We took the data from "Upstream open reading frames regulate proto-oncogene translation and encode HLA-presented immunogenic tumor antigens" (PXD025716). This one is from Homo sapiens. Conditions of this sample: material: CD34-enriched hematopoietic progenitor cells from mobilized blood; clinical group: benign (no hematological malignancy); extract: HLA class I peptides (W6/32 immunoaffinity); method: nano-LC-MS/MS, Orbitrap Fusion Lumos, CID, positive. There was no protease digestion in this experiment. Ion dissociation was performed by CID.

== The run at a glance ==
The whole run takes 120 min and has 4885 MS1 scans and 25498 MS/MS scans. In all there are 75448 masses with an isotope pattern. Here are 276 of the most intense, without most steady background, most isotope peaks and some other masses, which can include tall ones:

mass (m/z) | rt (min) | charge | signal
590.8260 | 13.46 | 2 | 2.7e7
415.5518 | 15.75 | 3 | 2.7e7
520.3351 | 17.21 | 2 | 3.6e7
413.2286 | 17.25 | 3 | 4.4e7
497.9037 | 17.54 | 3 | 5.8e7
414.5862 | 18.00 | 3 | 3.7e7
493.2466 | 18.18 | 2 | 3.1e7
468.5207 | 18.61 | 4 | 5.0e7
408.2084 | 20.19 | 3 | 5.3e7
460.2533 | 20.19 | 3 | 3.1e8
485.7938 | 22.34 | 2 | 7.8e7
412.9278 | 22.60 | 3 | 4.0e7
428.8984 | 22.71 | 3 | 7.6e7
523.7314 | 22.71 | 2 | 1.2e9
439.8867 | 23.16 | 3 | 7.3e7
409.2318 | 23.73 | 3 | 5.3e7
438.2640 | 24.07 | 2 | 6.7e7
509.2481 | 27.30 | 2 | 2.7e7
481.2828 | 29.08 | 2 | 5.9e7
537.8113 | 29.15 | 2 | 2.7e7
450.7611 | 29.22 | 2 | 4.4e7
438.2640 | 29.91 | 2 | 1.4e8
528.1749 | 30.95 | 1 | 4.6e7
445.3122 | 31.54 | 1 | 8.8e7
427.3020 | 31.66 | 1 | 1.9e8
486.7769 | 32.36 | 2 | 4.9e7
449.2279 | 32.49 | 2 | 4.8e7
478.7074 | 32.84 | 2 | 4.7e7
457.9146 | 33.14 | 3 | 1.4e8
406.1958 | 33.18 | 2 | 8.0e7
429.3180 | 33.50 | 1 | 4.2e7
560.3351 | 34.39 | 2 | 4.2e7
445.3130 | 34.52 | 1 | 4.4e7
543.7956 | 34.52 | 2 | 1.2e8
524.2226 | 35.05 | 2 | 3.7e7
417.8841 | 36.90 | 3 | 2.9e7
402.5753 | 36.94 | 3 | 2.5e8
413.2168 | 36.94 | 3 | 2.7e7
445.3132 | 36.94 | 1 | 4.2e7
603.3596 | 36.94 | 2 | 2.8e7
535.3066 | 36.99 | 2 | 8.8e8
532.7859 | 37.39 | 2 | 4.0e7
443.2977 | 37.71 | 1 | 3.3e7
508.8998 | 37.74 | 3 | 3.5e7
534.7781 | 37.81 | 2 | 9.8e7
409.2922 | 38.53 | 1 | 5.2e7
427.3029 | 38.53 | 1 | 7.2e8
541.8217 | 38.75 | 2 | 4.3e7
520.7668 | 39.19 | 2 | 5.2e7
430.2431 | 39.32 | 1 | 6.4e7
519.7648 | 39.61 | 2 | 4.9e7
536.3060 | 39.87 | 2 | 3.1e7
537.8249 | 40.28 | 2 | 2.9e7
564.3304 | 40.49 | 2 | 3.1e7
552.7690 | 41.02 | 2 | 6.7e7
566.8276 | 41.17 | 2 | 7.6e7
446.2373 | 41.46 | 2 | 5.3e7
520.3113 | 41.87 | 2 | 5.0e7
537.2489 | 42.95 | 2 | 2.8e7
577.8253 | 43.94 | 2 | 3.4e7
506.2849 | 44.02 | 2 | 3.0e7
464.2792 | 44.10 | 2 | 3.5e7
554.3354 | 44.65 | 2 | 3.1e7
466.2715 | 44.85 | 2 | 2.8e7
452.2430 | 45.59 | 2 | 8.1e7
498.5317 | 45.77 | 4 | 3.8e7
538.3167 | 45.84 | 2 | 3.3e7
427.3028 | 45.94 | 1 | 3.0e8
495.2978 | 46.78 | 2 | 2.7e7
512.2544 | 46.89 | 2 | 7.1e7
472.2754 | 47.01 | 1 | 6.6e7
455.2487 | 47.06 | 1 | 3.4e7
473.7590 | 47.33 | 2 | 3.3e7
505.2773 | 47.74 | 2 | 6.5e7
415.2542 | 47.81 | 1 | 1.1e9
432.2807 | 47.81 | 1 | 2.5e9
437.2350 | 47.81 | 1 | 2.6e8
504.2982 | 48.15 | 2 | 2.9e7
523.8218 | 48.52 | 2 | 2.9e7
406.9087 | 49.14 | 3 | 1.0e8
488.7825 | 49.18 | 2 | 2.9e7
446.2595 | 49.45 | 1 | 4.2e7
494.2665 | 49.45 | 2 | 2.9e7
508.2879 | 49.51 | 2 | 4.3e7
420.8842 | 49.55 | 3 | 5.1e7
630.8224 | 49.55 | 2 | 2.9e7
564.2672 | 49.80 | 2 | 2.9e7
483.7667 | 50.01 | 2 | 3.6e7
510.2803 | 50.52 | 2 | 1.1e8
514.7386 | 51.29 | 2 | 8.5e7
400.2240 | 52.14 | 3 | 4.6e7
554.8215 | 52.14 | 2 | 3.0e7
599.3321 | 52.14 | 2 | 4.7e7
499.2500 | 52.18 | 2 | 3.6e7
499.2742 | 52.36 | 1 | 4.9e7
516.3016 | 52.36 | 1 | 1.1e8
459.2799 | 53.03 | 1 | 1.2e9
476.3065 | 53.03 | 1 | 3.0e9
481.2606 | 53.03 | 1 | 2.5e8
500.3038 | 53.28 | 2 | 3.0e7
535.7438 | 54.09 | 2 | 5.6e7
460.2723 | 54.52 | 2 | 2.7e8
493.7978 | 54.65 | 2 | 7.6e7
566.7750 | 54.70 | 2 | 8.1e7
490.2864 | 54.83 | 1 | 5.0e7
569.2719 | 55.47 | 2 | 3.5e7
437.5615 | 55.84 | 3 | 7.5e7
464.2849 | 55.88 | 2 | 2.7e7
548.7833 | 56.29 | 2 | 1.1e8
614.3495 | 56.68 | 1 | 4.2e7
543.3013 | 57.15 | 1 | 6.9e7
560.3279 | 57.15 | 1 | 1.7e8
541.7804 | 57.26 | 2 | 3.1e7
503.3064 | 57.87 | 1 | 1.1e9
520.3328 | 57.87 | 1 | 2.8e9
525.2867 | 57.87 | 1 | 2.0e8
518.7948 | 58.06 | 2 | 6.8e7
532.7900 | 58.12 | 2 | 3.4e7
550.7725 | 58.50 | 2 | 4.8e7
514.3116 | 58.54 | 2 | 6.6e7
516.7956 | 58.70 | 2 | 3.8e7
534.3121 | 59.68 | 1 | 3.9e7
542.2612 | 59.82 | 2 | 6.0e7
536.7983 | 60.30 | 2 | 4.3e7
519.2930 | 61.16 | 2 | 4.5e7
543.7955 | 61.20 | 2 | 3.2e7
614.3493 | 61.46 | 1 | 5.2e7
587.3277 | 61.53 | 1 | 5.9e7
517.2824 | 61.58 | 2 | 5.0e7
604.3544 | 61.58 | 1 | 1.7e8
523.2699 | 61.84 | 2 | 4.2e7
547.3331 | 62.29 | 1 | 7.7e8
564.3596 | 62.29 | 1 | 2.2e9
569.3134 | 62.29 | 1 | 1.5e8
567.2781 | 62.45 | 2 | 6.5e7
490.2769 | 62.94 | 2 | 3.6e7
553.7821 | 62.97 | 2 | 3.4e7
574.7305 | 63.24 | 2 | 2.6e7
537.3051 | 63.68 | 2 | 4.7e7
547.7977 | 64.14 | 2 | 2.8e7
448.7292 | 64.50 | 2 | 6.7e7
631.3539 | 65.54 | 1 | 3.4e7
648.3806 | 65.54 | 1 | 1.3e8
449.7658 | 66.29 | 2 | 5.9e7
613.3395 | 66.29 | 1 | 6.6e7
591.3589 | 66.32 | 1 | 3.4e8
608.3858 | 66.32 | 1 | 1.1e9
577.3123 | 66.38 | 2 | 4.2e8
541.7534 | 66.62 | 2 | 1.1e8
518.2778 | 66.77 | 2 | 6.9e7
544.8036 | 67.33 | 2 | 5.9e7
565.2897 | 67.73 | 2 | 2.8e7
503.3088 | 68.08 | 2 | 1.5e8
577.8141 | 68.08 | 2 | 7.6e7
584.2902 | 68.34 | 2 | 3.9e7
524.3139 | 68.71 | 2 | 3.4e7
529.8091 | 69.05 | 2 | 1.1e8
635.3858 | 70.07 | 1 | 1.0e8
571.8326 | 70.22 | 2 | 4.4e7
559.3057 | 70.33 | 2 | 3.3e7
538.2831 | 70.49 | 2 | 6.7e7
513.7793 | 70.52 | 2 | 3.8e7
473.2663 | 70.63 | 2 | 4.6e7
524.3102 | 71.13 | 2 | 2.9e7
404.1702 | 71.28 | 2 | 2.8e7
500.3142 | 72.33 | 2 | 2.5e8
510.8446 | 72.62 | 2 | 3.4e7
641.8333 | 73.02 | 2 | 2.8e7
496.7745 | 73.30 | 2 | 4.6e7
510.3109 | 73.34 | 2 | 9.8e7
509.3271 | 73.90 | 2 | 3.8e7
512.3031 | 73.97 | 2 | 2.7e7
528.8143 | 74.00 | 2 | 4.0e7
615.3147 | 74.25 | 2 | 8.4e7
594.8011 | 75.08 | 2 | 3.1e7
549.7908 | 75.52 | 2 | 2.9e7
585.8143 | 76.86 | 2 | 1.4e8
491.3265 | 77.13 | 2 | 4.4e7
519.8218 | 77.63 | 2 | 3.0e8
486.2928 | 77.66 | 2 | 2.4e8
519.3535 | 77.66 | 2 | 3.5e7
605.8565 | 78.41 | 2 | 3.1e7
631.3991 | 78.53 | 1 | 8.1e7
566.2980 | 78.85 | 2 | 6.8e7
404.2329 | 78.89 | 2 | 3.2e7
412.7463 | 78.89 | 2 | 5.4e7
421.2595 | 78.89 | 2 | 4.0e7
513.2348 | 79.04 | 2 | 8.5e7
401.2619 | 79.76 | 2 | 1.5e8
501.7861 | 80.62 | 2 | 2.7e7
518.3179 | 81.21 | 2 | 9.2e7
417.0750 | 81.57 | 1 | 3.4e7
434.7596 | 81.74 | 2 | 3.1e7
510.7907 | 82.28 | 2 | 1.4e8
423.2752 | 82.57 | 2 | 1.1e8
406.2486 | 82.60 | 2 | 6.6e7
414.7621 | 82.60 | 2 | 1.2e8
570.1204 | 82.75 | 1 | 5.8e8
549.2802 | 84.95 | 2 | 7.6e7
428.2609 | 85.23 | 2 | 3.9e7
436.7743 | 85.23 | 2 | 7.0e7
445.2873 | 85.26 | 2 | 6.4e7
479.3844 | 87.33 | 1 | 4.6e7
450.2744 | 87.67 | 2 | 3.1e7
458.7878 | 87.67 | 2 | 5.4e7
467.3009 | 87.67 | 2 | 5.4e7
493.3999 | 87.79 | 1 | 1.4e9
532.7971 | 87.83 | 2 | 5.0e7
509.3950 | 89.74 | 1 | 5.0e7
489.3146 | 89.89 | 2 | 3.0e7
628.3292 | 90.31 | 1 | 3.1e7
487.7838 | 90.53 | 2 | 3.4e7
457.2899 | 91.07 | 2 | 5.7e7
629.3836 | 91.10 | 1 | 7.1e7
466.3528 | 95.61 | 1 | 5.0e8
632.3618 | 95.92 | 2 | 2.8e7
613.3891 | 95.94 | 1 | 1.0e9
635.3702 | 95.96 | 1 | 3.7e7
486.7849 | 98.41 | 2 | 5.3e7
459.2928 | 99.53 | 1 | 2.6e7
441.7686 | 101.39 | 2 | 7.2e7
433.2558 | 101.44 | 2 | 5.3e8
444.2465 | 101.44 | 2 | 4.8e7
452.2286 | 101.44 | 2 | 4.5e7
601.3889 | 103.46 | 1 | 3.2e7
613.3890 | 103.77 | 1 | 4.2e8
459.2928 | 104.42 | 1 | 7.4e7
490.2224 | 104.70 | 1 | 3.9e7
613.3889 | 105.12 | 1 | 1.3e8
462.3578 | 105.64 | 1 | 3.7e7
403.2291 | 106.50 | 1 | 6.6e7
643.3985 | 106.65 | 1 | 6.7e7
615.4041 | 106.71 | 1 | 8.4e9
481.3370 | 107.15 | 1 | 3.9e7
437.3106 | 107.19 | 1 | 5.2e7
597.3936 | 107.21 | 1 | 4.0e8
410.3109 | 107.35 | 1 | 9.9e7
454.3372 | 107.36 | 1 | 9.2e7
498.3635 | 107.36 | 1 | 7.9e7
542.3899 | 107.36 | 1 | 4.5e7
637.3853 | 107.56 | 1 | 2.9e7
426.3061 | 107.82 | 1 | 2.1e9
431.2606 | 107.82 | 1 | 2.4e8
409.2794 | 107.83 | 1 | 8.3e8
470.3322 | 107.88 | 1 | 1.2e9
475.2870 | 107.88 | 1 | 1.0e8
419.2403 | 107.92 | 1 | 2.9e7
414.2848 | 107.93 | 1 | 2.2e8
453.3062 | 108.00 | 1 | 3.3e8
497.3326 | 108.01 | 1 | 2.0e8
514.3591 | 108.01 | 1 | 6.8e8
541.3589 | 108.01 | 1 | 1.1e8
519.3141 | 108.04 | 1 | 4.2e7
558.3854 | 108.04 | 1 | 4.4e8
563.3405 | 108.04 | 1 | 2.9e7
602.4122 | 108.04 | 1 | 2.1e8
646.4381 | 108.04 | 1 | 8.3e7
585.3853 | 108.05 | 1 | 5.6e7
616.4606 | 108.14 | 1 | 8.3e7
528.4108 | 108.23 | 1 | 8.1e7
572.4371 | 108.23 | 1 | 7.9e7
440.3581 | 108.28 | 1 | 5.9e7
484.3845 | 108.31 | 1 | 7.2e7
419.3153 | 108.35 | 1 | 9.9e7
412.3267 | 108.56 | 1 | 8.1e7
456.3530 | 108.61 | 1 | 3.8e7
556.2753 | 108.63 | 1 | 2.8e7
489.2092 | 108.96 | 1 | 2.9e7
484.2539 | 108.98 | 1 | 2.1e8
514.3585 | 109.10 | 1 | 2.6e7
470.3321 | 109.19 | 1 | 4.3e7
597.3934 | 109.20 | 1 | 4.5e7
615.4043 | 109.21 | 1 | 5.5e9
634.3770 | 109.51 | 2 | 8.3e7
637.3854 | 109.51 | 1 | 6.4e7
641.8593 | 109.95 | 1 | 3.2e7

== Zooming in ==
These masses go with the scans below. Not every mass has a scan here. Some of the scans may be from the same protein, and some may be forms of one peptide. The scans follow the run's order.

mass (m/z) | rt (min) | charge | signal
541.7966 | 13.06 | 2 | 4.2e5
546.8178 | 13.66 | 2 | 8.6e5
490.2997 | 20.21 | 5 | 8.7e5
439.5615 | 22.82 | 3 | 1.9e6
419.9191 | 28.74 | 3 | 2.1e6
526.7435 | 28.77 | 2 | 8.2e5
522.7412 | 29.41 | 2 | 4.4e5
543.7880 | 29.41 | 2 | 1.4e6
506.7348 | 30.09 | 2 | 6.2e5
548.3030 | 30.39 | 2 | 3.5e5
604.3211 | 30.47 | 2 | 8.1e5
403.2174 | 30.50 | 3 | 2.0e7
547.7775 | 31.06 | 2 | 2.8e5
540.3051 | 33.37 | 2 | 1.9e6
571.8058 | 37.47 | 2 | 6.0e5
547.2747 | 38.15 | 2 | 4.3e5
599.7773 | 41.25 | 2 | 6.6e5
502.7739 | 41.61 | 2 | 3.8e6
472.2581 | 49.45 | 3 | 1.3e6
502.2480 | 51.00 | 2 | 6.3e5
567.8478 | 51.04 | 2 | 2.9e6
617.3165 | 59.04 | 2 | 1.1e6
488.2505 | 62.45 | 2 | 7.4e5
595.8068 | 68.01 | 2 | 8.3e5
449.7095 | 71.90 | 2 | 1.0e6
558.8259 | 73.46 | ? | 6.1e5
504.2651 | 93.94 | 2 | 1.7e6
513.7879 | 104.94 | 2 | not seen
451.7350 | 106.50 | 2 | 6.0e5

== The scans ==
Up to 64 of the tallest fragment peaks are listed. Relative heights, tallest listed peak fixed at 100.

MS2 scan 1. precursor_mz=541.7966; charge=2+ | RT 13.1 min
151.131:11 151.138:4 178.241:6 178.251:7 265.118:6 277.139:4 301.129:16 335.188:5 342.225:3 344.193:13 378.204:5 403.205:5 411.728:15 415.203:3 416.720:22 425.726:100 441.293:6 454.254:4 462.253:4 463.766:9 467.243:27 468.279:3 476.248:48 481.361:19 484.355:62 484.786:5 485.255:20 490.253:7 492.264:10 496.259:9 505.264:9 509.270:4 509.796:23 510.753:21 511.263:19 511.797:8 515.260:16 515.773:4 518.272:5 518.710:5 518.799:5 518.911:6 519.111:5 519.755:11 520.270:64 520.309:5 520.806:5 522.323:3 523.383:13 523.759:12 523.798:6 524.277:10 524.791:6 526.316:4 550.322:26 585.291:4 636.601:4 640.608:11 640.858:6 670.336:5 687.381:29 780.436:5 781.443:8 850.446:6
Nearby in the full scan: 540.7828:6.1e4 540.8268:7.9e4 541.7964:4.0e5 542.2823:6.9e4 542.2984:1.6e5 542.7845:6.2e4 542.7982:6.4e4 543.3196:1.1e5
Ranking:
* GRKAHHYTI	99%
From: Tyrosine-protein kinase SYK (SYK, P43405)
Labelled peaks:
425.726 → b7²⁺
476.248 → b8²⁺
687.381 → b6
467.243 → b8-H2O²⁺
550.322 → b5
416.720 → b7-H2O²⁺
515.260 → y4-H2O
344.193 → b6²⁺
850.446 → b7
670.336 → y5
335.188 → b6-H2O²⁺
378.204 → y3-H2O
522.323 → a5
342.225 → b3

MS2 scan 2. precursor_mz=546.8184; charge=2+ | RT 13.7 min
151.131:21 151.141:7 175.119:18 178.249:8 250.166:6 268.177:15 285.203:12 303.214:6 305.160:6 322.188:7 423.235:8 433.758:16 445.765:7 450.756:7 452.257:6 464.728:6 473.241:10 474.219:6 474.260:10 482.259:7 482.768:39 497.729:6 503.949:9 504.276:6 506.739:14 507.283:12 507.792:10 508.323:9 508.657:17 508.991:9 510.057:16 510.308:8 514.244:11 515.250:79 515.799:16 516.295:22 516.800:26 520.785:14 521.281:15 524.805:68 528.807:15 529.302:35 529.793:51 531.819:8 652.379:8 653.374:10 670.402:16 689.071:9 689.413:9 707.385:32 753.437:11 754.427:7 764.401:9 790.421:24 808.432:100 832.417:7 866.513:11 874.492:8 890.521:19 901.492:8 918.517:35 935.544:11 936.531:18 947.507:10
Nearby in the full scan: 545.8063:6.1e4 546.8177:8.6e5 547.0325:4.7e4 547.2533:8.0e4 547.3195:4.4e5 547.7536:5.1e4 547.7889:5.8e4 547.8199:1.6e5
Ranking:
* KRTGVQTFR	99%
From: Coatomer subunit alpha (COPA, P53621)
Labelled peaks:
808.432 → y7
482.768 → y8²⁺
918.517 → b8
707.385 → y6
790.421 → y7-H2O
890.521 → a8
175.119 → y1
670.402 → b6
268.177 → b2-NH3
285.203 → b2
753.437 → b7-H2O
474.260 → y8-NH3²⁺
653.374 → b6-NH3
947.507 → y8-NH3
901.492 → b8-NH3
423.235 → y3
450.756 → b8-H2O²⁺
754.427 → b7-NH3
322.188 → y2
305.160 → y2-NH3

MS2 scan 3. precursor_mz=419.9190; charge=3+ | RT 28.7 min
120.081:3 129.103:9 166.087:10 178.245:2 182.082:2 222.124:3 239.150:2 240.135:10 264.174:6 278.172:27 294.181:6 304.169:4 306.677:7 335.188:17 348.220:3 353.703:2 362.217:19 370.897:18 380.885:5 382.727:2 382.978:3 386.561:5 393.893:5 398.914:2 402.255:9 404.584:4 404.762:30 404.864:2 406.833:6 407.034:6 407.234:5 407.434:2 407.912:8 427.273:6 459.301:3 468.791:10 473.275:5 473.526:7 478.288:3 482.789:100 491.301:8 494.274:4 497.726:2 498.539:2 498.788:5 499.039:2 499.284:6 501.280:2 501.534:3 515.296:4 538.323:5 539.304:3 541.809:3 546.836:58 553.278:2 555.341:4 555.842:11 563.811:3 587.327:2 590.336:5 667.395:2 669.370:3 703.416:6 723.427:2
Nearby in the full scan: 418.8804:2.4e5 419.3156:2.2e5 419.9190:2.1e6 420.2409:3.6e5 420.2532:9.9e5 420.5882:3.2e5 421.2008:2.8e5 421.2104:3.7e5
Ranking:
* RRLEPAIQKF	99%
From: Syntaxin-17 (STX17, P56962)
Labelled peaks:
482.789 → b8²⁺
546.836 → b9²⁺
278.172 → b4²⁺
362.217 → b6²⁺
166.087 → y1
703.416 → y6
294.181 → y2
473.275 → y8²⁺
538.323 → b9-NH3²⁺
555.341 → b4
120.081 → imm F
353.703 → b6-NH3²⁺
723.427 → b6

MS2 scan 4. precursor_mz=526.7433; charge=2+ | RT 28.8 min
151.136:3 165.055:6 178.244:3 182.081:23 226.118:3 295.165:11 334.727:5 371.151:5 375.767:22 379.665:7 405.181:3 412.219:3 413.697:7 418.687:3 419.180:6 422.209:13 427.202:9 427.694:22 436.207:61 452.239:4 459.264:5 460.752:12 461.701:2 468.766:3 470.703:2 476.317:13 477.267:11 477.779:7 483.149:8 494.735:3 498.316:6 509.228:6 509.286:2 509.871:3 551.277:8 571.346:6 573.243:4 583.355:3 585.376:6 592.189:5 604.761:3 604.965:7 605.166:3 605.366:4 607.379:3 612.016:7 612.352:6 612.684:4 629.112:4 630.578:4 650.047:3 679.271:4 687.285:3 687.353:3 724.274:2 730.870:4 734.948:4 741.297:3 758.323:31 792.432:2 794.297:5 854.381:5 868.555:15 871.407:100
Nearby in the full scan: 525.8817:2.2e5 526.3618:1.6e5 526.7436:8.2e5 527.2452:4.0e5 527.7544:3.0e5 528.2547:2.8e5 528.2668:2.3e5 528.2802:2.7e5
Ranking:
* SGHYQNALY	98%
From: Coatomer subunit alpha (COPA, P53621)
Labelled peaks:
871.407 → b8
436.207 → b8²⁺
758.323 → b7
182.081 → y1
427.694 → b8-NH3²⁺
295.165 → y2
427.202 → b8-H2O²⁺
379.665 → b7²⁺
371.151 → b7-NH3²⁺
854.381 → b8-NH3
573.243 → b5
687.285 → b6
741.297 → b7-NH3

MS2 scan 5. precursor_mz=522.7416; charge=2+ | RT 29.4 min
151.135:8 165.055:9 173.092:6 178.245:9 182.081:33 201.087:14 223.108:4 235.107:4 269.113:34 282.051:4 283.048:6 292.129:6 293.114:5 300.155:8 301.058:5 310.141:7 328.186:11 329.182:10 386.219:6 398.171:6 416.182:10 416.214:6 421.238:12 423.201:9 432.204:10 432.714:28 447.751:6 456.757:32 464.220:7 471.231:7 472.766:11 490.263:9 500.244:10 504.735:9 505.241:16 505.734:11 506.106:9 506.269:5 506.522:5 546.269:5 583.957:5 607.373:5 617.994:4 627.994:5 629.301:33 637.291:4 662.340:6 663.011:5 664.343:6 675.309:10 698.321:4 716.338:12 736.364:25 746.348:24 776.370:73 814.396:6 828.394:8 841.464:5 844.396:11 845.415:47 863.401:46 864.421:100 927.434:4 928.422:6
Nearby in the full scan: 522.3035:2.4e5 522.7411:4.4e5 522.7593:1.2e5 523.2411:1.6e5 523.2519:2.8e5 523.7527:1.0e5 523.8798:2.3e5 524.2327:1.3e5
Ranking:
* AENRSAFSY	99%
From: RanBP-type and C3HC4-type zinc finger-containing protein 1 (RBCK1, Q9BYM8)
Labelled peaks:
776.370 → b7
863.401 → b8
269.113 → y2
182.081 → y1
629.301 → b6
201.087 → b2
844.396 → y7
432.204 → b8²⁺
416.182 → y3
423.201 → b8-H2O²⁺
471.231 → b4
173.092 → a2
398.171 → y3-H2O
Probably mixed in: AEVAEHVQY, 2+, precursor 523.25. Ions: b3 300.155, y2 310.141, y4 546.269, b6 637.291, y5 675.309, b7 736.364, y6 746.348, y7 845.415, b8 864.421

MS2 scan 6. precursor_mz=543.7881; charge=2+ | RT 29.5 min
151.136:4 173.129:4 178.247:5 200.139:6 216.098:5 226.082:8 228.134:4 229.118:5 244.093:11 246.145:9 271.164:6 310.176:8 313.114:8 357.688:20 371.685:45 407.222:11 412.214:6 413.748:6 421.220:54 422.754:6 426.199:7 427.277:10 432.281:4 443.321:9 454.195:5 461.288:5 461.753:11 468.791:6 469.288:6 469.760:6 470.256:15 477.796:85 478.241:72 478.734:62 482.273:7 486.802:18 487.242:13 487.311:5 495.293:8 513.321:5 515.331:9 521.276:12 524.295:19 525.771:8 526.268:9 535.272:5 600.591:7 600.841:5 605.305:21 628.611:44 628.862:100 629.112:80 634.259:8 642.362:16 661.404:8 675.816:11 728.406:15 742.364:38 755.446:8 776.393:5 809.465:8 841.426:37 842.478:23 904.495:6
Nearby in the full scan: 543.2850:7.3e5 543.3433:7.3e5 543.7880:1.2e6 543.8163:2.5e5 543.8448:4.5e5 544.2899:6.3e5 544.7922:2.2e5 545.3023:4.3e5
Ranking:
* SRTPYHVNL	98%
From: Proteasome subunit beta type-2 (PSMB2, P49721)
Labelled peaks:
478.241 → b8²⁺
421.220 → b7²⁺
371.685 → b6²⁺
742.364 → b6
841.426 → b7
605.305 → b5
246.145 → y2
482.273 → y4
412.214 → b7-H2O²⁺
535.272 → p-NH3²⁺
229.118 → y2-NH3
228.134 → y2-H2O

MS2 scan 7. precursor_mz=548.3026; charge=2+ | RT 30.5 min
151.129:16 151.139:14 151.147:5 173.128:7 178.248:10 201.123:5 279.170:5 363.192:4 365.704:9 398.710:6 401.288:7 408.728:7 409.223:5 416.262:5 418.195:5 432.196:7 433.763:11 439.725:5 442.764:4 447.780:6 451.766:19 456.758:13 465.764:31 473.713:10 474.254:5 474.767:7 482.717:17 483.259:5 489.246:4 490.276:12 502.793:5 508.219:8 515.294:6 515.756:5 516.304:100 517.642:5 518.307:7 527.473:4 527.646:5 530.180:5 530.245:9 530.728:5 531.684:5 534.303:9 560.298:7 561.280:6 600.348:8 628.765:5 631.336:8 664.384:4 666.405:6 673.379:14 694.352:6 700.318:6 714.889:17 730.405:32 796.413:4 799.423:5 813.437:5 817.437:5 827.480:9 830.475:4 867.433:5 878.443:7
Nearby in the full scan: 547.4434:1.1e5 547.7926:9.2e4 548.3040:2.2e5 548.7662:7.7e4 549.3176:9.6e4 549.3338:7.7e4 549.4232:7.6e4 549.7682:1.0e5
Ranking:
* M[Oxidation]RQKAVSLF	99%
From: Interferon alpha-inducible protein 6 (IFI6, P09912)
Labelled peaks:
516.304 → p-CH4SO²⁺
730.405 → b6
465.764 → b8²⁺
456.758 → b8-H2O²⁺
365.704 → b6²⁺
631.336 → b5
560.298 → b4
666.405 → b6-CH4SO
799.423 → b7-H2O
817.437 → b7
279.170 → y2
409.223 → b7²⁺

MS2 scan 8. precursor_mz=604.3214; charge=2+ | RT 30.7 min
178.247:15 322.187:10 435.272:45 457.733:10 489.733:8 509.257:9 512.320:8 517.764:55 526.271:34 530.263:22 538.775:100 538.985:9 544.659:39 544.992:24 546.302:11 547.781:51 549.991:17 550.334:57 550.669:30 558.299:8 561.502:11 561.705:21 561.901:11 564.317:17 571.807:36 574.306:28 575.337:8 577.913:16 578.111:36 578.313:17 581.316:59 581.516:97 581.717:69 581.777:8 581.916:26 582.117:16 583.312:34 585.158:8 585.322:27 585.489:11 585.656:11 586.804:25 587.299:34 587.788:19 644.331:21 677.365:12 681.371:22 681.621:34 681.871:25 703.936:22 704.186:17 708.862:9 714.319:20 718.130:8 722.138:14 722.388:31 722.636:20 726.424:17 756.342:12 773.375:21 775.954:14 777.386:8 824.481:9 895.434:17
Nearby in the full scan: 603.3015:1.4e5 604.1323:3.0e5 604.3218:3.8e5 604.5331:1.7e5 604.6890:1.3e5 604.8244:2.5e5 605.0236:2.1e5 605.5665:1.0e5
Ranking:
* RRMAEEFRL	99%
From: DNA-directed RNA polymerase II subunit RPB1 (POLR2A, P24928)
Labelled peaks:
538.775 → b8²⁺
517.764 → y8-NH3²⁺
435.272 → y3
526.271 → y8²⁺
530.263 → b8-NH3²⁺
773.375 → b6
644.331 → b5
895.434 → y7
564.317 → y4
756.342 → b6-NH3
546.302 → y4-H2O

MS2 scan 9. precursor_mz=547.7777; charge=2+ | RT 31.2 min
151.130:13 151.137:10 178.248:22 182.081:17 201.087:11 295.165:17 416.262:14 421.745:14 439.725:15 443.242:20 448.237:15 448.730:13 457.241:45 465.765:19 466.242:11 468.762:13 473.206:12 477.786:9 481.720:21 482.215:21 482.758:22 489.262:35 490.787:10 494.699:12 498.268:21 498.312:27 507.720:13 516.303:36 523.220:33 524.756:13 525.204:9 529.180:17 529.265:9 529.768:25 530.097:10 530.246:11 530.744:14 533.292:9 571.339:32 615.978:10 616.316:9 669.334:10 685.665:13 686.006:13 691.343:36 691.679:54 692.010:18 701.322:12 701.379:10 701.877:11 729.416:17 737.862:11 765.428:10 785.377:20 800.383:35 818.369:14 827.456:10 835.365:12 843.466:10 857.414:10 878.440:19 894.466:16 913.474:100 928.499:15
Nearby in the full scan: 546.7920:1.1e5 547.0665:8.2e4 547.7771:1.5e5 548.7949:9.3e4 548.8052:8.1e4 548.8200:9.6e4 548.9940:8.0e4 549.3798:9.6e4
Ranking:
* AEENTRVLY	99%
From: Ubiquitin carboxyl-terminal hydrolase 16 (USP16, Q9Y5T5)
Labelled peaks:
913.474 → b8
457.241 → b8²⁺
800.383 → b7
182.081 → y1
295.165 → y2
894.466 → y7
448.237 → b8-H2O²⁺
448.730 → b8-NH3²⁺
701.322 → b6
201.087 → b2
765.428 → y6

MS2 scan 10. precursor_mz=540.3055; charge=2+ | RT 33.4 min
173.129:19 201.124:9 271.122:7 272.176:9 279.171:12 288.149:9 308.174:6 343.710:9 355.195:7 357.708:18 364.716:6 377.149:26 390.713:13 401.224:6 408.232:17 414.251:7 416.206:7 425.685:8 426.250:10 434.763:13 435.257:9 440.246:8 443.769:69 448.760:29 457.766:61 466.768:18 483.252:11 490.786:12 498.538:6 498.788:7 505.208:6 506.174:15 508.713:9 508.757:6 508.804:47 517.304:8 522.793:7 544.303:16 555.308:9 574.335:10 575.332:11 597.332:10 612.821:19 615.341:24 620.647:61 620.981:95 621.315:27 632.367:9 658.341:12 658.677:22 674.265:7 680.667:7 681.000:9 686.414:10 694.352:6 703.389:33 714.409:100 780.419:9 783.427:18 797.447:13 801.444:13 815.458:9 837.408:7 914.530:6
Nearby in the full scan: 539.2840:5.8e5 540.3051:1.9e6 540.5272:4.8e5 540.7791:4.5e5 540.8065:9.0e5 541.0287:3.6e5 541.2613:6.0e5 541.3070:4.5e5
Compared with scan 7, the neutral mass is about 15.99 Da lighter. The peaks in common include scan 7's y2. Shifted by that mass, divided by the ion's charge: that scan's b4 to 544.303, b5 to 615.341, b6 to 714.409, b6²⁺ to 357.708, b7 to 801.444.
Ranking:
* MRQKAVSLF	99%
From: Interferon alpha-inducible protein 6 (IFI6, P09912)
Labelled peaks:
714.409 → b6
457.766 → b8²⁺
448.760 → b8-H2O²⁺
615.341 → b5
357.708 → b6²⁺
783.427 → b7-H2O
544.303 → b4
801.444 → b7
279.171 → y2
686.414 → a6
597.332 → b5-H2O
288.149 → b2
416.206 → b3
271.122 → b2-NH3
308.174 → b5²⁺
401.224 → b7²⁺
914.530 → b8

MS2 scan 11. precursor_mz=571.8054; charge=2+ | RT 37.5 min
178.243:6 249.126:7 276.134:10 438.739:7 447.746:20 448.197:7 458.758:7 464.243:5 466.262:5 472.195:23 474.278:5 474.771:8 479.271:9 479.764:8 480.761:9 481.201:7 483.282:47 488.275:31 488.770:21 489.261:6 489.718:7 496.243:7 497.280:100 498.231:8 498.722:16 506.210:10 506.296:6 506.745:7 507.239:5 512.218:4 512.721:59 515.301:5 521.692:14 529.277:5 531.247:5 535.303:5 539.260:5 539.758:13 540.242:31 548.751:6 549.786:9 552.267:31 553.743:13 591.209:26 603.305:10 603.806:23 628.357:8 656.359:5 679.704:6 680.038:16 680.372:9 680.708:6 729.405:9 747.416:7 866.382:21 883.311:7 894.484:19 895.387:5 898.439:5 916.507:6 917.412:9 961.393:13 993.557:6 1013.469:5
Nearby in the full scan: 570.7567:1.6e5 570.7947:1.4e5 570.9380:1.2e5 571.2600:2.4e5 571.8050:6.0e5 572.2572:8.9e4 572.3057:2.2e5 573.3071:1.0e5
Ranking:
* KRYPTTFVM	90%
From: PRA1 family protein 3 (ARL6IP5, O75915)
Labelled peaks:
497.280 → b8²⁺
488.275 → b8-H2O²⁺
488.770 → b8-NH3²⁺
447.746 → b7²⁺
894.484 → b7
729.405 → b6-H2O
628.357 → b5-H2O
249.126 → y2
438.739 → b7-H2O²⁺
747.416 → b6
993.557 → b8

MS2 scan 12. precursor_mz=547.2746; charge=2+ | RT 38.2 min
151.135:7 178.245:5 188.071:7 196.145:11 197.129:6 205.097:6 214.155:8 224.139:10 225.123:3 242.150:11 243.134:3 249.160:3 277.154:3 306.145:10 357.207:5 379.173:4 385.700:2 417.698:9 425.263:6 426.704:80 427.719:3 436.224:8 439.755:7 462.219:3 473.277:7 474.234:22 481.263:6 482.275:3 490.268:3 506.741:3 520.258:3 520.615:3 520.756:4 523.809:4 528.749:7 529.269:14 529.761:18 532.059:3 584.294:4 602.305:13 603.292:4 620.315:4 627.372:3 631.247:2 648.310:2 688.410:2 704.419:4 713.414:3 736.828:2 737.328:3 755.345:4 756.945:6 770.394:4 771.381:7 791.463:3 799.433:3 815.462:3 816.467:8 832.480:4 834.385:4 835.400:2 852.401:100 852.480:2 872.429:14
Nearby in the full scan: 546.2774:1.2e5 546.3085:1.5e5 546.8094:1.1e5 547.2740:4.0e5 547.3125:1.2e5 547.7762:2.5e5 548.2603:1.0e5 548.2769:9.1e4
Ranking:
* QLPGSHPATW	99%
From: Tyrosine-protein kinase SYK (SYK, P43405)
Labelled peaks:
852.401 → y8
426.704 → y8²⁺
474.234 → y4
872.429 → b9-NH3
602.305 → b6-H2O
242.150 → b2
306.145 → y2
224.139 → b2-H2O
417.698 → y8-H2O²⁺
214.155 → a2
436.224 → b9-H2O²⁺
771.381 → b8-NH3
205.097 → y1
603.292 → b6-NH3
770.394 → b8-H2O
834.385 → y8-H2O
379.173 → int. PGSH
755.345 → y7
620.315 → b6
225.123 → b2-NH3
385.700 → b8-H2O²⁺

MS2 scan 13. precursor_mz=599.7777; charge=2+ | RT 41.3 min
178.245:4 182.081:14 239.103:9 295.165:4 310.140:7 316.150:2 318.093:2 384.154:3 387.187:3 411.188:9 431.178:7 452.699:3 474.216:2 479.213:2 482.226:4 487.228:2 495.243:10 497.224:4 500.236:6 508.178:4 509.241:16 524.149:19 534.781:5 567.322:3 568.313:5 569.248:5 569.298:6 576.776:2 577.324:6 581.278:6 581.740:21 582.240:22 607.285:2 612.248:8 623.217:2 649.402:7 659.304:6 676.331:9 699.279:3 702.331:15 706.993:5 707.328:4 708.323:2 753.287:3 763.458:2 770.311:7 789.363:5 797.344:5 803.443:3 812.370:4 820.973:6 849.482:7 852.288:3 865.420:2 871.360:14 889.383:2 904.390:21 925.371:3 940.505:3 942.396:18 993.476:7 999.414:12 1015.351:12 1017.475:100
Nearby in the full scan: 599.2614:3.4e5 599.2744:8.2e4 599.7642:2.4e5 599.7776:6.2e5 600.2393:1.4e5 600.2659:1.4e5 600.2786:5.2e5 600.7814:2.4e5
Ranking:
* KEESLDSDLY	99%
From: Platelet basic protein (PPBP, P02775)
Labelled peaks:
1017.475 → b9
904.390 → b8
509.241 → b9²⁺
702.331 → b6
182.081 → y1
612.248 → y5
431.178 → int. LDSD
569.298 → b5-H2O
500.236 → b9-H2O²⁺
789.363 → b7
295.165 → y2
497.224 → y4
812.370 → y7
707.328 → y6-H2O
387.187 → b3
452.699 → b8²⁺
316.150 → int. SLD
318.093 → int. DSD
474.216 → b4
479.213 → y4-H2O

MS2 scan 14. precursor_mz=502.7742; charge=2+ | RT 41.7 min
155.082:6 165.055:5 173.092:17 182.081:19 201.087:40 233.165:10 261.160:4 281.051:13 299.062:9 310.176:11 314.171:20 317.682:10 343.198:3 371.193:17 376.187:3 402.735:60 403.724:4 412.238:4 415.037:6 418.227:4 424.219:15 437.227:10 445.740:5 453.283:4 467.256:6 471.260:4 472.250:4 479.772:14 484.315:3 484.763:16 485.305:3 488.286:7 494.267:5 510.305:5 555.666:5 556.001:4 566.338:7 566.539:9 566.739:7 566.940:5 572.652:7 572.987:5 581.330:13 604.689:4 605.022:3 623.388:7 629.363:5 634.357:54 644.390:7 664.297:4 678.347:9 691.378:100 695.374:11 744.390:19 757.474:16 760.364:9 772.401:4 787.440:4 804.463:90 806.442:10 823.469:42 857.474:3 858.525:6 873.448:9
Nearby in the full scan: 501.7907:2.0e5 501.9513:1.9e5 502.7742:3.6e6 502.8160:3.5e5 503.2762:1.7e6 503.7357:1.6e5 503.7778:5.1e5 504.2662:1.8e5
Ranking:
* AELGPLNKY	99%
From: Tyrosine-protein kinase SYK (SYK, P43405)
Labelled peaks:
691.378 → y6
804.463 → y7
402.735 → y7²⁺
634.357 → y5
823.469 → b8
201.087 → b2
314.171 → b3
182.081 → y1
371.193 → b4
173.092 → a2
424.219 → y3
581.330 → b6
695.374 → b7
310.176 → y2
806.442 → b8-NH3
317.682 → y5²⁺
678.347 → b7-NH3
467.256 → y8²⁺
155.082 → int. GP
494.267 → p-NH3²⁺
412.238 → b8²⁺
403.724 → b8-NH3²⁺
787.440 → y7-NH3
453.283 → int. PLNK
343.198 → a4

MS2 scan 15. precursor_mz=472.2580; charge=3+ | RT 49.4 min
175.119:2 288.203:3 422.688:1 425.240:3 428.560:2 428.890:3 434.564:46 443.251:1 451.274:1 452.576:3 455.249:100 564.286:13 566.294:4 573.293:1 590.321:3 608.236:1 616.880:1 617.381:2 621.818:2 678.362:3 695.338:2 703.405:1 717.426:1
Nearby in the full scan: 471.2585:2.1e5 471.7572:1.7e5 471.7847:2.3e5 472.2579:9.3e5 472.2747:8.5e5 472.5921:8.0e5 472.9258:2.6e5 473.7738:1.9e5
Ranking:
* RRFFLEYDRL	90%
From: Activating molecule in BECN1-regulated autophagy protein 1 (AMBRA1, Q9C0C7)
Labelled peaks:
564.286 → b8²⁺
566.294 → y4
288.203 → y2
425.240 → b6²⁺
590.321 → b4-NH3
695.338 → y5
443.251 → b3-NH3
703.405 → b5-NH3

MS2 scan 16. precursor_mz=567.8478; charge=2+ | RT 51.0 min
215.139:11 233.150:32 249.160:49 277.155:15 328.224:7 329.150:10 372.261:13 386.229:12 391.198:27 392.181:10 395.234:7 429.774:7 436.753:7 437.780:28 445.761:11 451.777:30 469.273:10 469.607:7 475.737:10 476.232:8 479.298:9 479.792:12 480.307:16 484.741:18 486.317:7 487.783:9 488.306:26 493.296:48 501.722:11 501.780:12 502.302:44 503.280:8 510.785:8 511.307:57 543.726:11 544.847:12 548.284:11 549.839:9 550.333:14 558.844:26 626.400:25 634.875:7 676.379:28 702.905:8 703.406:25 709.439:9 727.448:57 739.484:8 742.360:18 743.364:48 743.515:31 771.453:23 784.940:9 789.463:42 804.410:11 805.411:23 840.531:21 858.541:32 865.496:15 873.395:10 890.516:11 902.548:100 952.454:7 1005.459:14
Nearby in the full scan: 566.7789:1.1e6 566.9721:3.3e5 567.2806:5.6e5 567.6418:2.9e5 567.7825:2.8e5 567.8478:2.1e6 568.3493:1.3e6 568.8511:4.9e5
Ranking:
* YLDRKLLTL	99%
From: Tyrosine-protein kinase SYK (SYK, P43405)
Labelled peaks:
902.548 → b7
249.160 → a2
493.296 → b8-H2O²⁺
502.302 → b8²⁺
789.463 → b6
233.150 → y2
858.541 → y7
743.515 → y6
451.777 → b7²⁺
676.379 → b5
558.844 → p-H2O²⁺
771.453 → b6-H2O
840.531 → y7-H2O
277.155 → b2
372.261 → y6²⁺
386.229 → b6-H2O²⁺
548.284 → b4
215.139 → y2-H2O
392.181 → b3
395.234 → b6²⁺
486.317 → y8²⁺
429.774 → y7²⁺
328.224 → y3-H2O

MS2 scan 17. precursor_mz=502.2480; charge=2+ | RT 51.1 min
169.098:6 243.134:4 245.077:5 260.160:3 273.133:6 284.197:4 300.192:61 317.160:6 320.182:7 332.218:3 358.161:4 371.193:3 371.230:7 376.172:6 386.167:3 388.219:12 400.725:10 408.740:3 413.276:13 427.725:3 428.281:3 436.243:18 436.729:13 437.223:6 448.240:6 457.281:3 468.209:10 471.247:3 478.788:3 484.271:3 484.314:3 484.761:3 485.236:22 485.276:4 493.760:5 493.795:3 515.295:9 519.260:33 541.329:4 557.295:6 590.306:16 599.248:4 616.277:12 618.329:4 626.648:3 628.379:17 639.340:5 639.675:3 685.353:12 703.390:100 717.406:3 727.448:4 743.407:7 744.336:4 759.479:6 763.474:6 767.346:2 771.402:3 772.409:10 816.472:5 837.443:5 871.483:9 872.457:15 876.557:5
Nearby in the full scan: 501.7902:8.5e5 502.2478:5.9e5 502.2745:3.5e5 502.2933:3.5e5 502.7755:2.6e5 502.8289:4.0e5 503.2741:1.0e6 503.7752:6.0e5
Ranking:
* AEANVMQQL	99%
From: Tyrosine-protein kinase SYK (SYK, P43405)
Labelled peaks:
519.260 → y4
485.236 → b5
616.277 → b6
388.219 → y3
468.209 → b5-NH3
243.134 → y2-NH3
599.248 → b6-NH3
618.329 → y5
744.336 → b7
386.167 → b4
260.160 → y2
371.193 → y3-NH3
Probably mixed in: RYAAQLPAL, 2+, precursor 501.79. Ions: y3 300.192, y4 413.276, b5 590.306, b6 703.390, b8 871.483

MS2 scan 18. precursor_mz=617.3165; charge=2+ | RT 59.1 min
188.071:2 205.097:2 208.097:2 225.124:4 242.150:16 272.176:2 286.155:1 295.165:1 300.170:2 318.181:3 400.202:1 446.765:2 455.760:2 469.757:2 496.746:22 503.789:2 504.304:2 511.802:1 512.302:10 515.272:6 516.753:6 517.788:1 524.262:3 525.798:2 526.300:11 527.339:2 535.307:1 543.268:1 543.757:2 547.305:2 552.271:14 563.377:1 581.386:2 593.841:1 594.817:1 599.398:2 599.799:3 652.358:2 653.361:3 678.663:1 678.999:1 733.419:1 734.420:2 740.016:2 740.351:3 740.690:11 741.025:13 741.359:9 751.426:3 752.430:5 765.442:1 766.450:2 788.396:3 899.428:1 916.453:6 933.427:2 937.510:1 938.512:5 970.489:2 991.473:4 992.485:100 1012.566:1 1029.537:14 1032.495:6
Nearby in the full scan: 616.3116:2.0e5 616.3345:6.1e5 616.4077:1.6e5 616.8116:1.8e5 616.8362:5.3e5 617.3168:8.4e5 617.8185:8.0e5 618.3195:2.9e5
Ranking:
* LQPERYELW	90%
From: Lysine-specific demethylase 4B (KDM4B, O94953)
Labelled peaks:
992.485 → y7
496.746 → y7²⁺
242.150 → b2
1029.537 → b8
916.453 → b7
515.272 → b8²⁺
225.124 → b2-NH3
318.181 → y2
788.396 → int. PERYEL
205.097 → y1
300.170 → y2-H2O
899.428 → b7-NH3
Probably mixed in: GRYFKVWLY, 2+, precursor 616.33. Ions: y2 295.165, b4 524.262, b5 652.358, b6 751.426, b7 937.510

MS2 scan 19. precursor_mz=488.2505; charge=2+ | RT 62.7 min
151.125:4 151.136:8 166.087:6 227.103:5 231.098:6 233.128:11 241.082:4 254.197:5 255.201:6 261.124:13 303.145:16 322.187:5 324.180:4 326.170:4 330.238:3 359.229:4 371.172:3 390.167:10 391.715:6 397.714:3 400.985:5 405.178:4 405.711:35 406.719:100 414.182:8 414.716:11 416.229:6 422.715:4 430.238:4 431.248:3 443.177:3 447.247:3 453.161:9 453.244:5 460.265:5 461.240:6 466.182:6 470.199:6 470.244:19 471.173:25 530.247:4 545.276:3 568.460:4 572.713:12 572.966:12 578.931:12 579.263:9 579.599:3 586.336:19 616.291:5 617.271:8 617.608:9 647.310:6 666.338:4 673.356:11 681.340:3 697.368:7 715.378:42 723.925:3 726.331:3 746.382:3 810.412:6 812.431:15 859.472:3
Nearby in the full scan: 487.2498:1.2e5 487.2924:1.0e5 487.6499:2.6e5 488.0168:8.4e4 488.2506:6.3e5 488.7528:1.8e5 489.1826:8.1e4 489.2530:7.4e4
Ranking:
* YPEVALHF	99%
From: Coatomer subunit alpha (COPA, P53621)
Labelled peaks:
406.719 → y7²⁺
715.378 → y6
405.711 → b7²⁺
586.336 → y5
303.145 → y2
812.431 → y7
261.124 → b2
233.128 → a2
673.356 → b6
390.167 → b3
697.368 → y6-H2O
416.229 → y3
810.412 → b7
166.087 → y1
322.187 → int. ALH
227.103 → int. PE
326.170 → int. PEV
397.714 → y7-H2O²⁺

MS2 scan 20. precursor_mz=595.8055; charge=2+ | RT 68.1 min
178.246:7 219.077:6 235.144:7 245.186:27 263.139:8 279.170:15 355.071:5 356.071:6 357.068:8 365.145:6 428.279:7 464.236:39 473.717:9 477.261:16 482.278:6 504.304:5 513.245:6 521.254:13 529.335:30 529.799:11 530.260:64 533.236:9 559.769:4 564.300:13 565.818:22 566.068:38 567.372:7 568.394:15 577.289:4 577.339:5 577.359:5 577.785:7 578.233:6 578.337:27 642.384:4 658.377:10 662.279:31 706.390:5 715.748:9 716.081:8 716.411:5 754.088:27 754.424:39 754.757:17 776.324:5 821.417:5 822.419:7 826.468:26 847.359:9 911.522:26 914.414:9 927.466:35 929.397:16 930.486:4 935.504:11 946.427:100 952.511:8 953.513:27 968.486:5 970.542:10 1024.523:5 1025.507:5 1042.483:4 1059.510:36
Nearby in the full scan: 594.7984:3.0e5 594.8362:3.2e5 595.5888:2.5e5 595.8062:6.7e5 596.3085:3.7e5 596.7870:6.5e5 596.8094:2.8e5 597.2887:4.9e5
Ranking:
* SYNPAENAVLL	99%
From: Coatomer subunit alpha (COPA, P53621)
Labelled peaks:
946.427 → b9
1059.510 → b10
662.279 → b6
529.335 → y5
245.186 → y2
826.468 → y8
929.397 → b9-NH3
658.377 → y6
533.236 → b5
847.359 → b8
365.145 → b3
776.324 → b7
1042.483 → b10-NH3

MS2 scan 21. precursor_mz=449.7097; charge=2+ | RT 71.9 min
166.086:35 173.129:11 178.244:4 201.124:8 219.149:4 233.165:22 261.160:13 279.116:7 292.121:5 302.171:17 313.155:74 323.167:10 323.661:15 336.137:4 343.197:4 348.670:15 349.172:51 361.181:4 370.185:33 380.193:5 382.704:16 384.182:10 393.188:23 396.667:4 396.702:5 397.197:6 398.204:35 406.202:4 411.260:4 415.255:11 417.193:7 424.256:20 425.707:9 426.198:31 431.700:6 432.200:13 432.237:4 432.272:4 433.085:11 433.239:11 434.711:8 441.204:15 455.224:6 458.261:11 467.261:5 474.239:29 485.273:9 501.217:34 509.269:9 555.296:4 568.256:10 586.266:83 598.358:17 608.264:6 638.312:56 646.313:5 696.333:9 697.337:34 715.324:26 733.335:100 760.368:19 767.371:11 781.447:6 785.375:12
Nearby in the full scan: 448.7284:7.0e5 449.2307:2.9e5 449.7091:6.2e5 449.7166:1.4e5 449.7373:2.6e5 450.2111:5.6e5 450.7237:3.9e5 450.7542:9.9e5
Ranking:
* AAGPTGMFF	99%
From: DNA-directed RNA polymerase II subunit RPB1 (POLR2A, P24928)
Labelled peaks:
733.335 → b8
586.266 → b7
313.155 → y2
166.086 → y1
398.204 → b5
501.217 → y4
715.324 → b8-H2O
568.256 → b7-H2O
455.224 → b6
380.193 → b5-H2O
336.137 → int. GMF

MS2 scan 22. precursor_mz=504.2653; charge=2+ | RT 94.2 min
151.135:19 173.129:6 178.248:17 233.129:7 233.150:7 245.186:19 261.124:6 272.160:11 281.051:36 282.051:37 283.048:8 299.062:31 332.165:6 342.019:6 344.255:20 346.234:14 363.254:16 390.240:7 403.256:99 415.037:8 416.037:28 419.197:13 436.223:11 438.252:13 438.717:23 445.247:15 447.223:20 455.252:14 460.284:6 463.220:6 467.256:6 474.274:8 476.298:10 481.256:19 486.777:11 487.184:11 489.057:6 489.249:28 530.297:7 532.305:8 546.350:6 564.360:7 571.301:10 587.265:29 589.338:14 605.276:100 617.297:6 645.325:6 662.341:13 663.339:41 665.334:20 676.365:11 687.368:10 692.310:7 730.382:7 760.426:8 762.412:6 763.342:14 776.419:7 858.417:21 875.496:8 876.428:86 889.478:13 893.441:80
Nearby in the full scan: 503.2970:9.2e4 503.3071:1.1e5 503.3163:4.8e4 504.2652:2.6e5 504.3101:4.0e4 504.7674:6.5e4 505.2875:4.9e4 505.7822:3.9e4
Ranking:
* SLMSWSAIL	99%
From: Interferon alpha-inducible protein 6 (IFI6, P09912)
Labelled peaks:
605.276 → b5
403.256 → y4
876.428 → b8
587.265 → b5-H2O
858.417 → b8-H2O
245.186 → y2
763.342 → b7
589.338 → y5
419.197 → b4
676.365 → y6
272.160 → int. SAI
692.310 → b6
332.165 → b3
173.129 → a2

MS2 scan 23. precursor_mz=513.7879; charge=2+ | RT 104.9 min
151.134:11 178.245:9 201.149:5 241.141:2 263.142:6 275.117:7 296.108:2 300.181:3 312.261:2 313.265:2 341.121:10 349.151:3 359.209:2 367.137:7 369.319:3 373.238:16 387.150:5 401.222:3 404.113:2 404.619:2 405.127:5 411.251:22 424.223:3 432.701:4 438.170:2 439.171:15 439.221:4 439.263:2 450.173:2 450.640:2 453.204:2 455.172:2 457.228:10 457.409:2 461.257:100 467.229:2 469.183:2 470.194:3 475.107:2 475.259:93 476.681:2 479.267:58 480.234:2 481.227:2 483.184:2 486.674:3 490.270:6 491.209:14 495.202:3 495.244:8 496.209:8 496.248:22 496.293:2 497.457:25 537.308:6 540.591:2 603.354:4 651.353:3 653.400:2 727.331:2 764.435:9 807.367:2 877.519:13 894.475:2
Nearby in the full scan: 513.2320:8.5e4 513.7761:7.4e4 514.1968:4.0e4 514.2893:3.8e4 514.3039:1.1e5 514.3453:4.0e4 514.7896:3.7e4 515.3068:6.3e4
Ranking:
* YLFLGGILM	90%
From: Bax inhibitor 1 (TMBIM6, P55061)
Labelled peaks:
877.519 → b8
764.435 → b7
490.270 → y5
537.308 → b4
263.142 → y2
603.354 → y6
424.223 → b3
651.353 → b6

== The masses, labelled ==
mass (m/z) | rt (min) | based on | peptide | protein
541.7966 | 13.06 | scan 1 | GRKAHHYTI | SYK
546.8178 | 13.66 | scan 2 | KRTGVQTFR | COPA
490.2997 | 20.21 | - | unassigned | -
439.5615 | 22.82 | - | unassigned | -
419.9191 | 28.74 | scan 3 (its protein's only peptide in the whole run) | RRLEPAIQKF | STX17 (rests on one peptide)
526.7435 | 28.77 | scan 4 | SGHYQNALY | COPA
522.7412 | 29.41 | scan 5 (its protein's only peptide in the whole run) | AENRSAFSY | RBCK1 (rests on one peptide)
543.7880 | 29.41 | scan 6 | SRTPYHVNL | PSMB2
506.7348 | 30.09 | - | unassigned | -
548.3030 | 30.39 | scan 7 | M[Oxidation]RQKAVSLF | IFI6
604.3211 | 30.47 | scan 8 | RRMAEEFRL | POLR2A
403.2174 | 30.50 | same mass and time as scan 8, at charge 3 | RRMAEEFRL | POLR2A
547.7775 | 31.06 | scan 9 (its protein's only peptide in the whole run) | AEENTRVLY | USP16 (rests on one peptide)
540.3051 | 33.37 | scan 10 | MRQKAVSLF | IFI6
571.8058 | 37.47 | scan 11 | KRYPTTFVM | ARL6IP5
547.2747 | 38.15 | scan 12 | QLPGSHPATW | SYK
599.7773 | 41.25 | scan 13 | KEESLDSDLY | PPBP
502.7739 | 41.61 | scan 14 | AELGPLNKY | SYK
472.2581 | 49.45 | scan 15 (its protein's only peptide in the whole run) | RRFFLEYDRL | AMBRA1 (rests on one peptide)
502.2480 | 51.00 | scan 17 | AEANVMQQL | SYK
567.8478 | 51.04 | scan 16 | YLDRKLLTL | SYK
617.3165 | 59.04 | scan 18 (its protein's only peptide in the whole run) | LQPERYELW | KDM4B (rests on one peptide)
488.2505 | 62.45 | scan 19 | YPEVALHF | COPA
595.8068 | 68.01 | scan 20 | SYNPAENAVLL | COPA
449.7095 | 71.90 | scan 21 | AAGPTGMFF | POLR2A
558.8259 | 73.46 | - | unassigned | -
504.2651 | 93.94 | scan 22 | SLMSWSAIL | IFI6
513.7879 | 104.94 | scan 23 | YLFLGGILM | TMBIM6
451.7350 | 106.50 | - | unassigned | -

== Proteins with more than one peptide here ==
- Scans 1, 12, 14, 16 and 17: 5 peptides of Tyrosine-protein kinase SYK (SYK, P43405). These scans cover residues 58-66, 275-284, 364-372, 419-427 and 451-459 of its 635 residues.
- Scans 2, 4, 19 and 20: 4 peptides of Coatomer subunit alpha (COPA, P53621). These scans cover residues 280-288, 369-379, 634-641 and 730-738 of its 1224 residues.
- Scans 7, 10 and 22: 2 peptides of Interferon alpha-inducible protein 6 (IFI6, P09912). These scans cover residues 1-9 and 74-82 of its 130 residues.
- Scans 8 and 21: 2 peptides of DNA-directed RNA polymerase II subunit RPB1 (POLR2A, P24928). These scans cover residues 1052-1060 and 1495-1503 of its 1970 residues.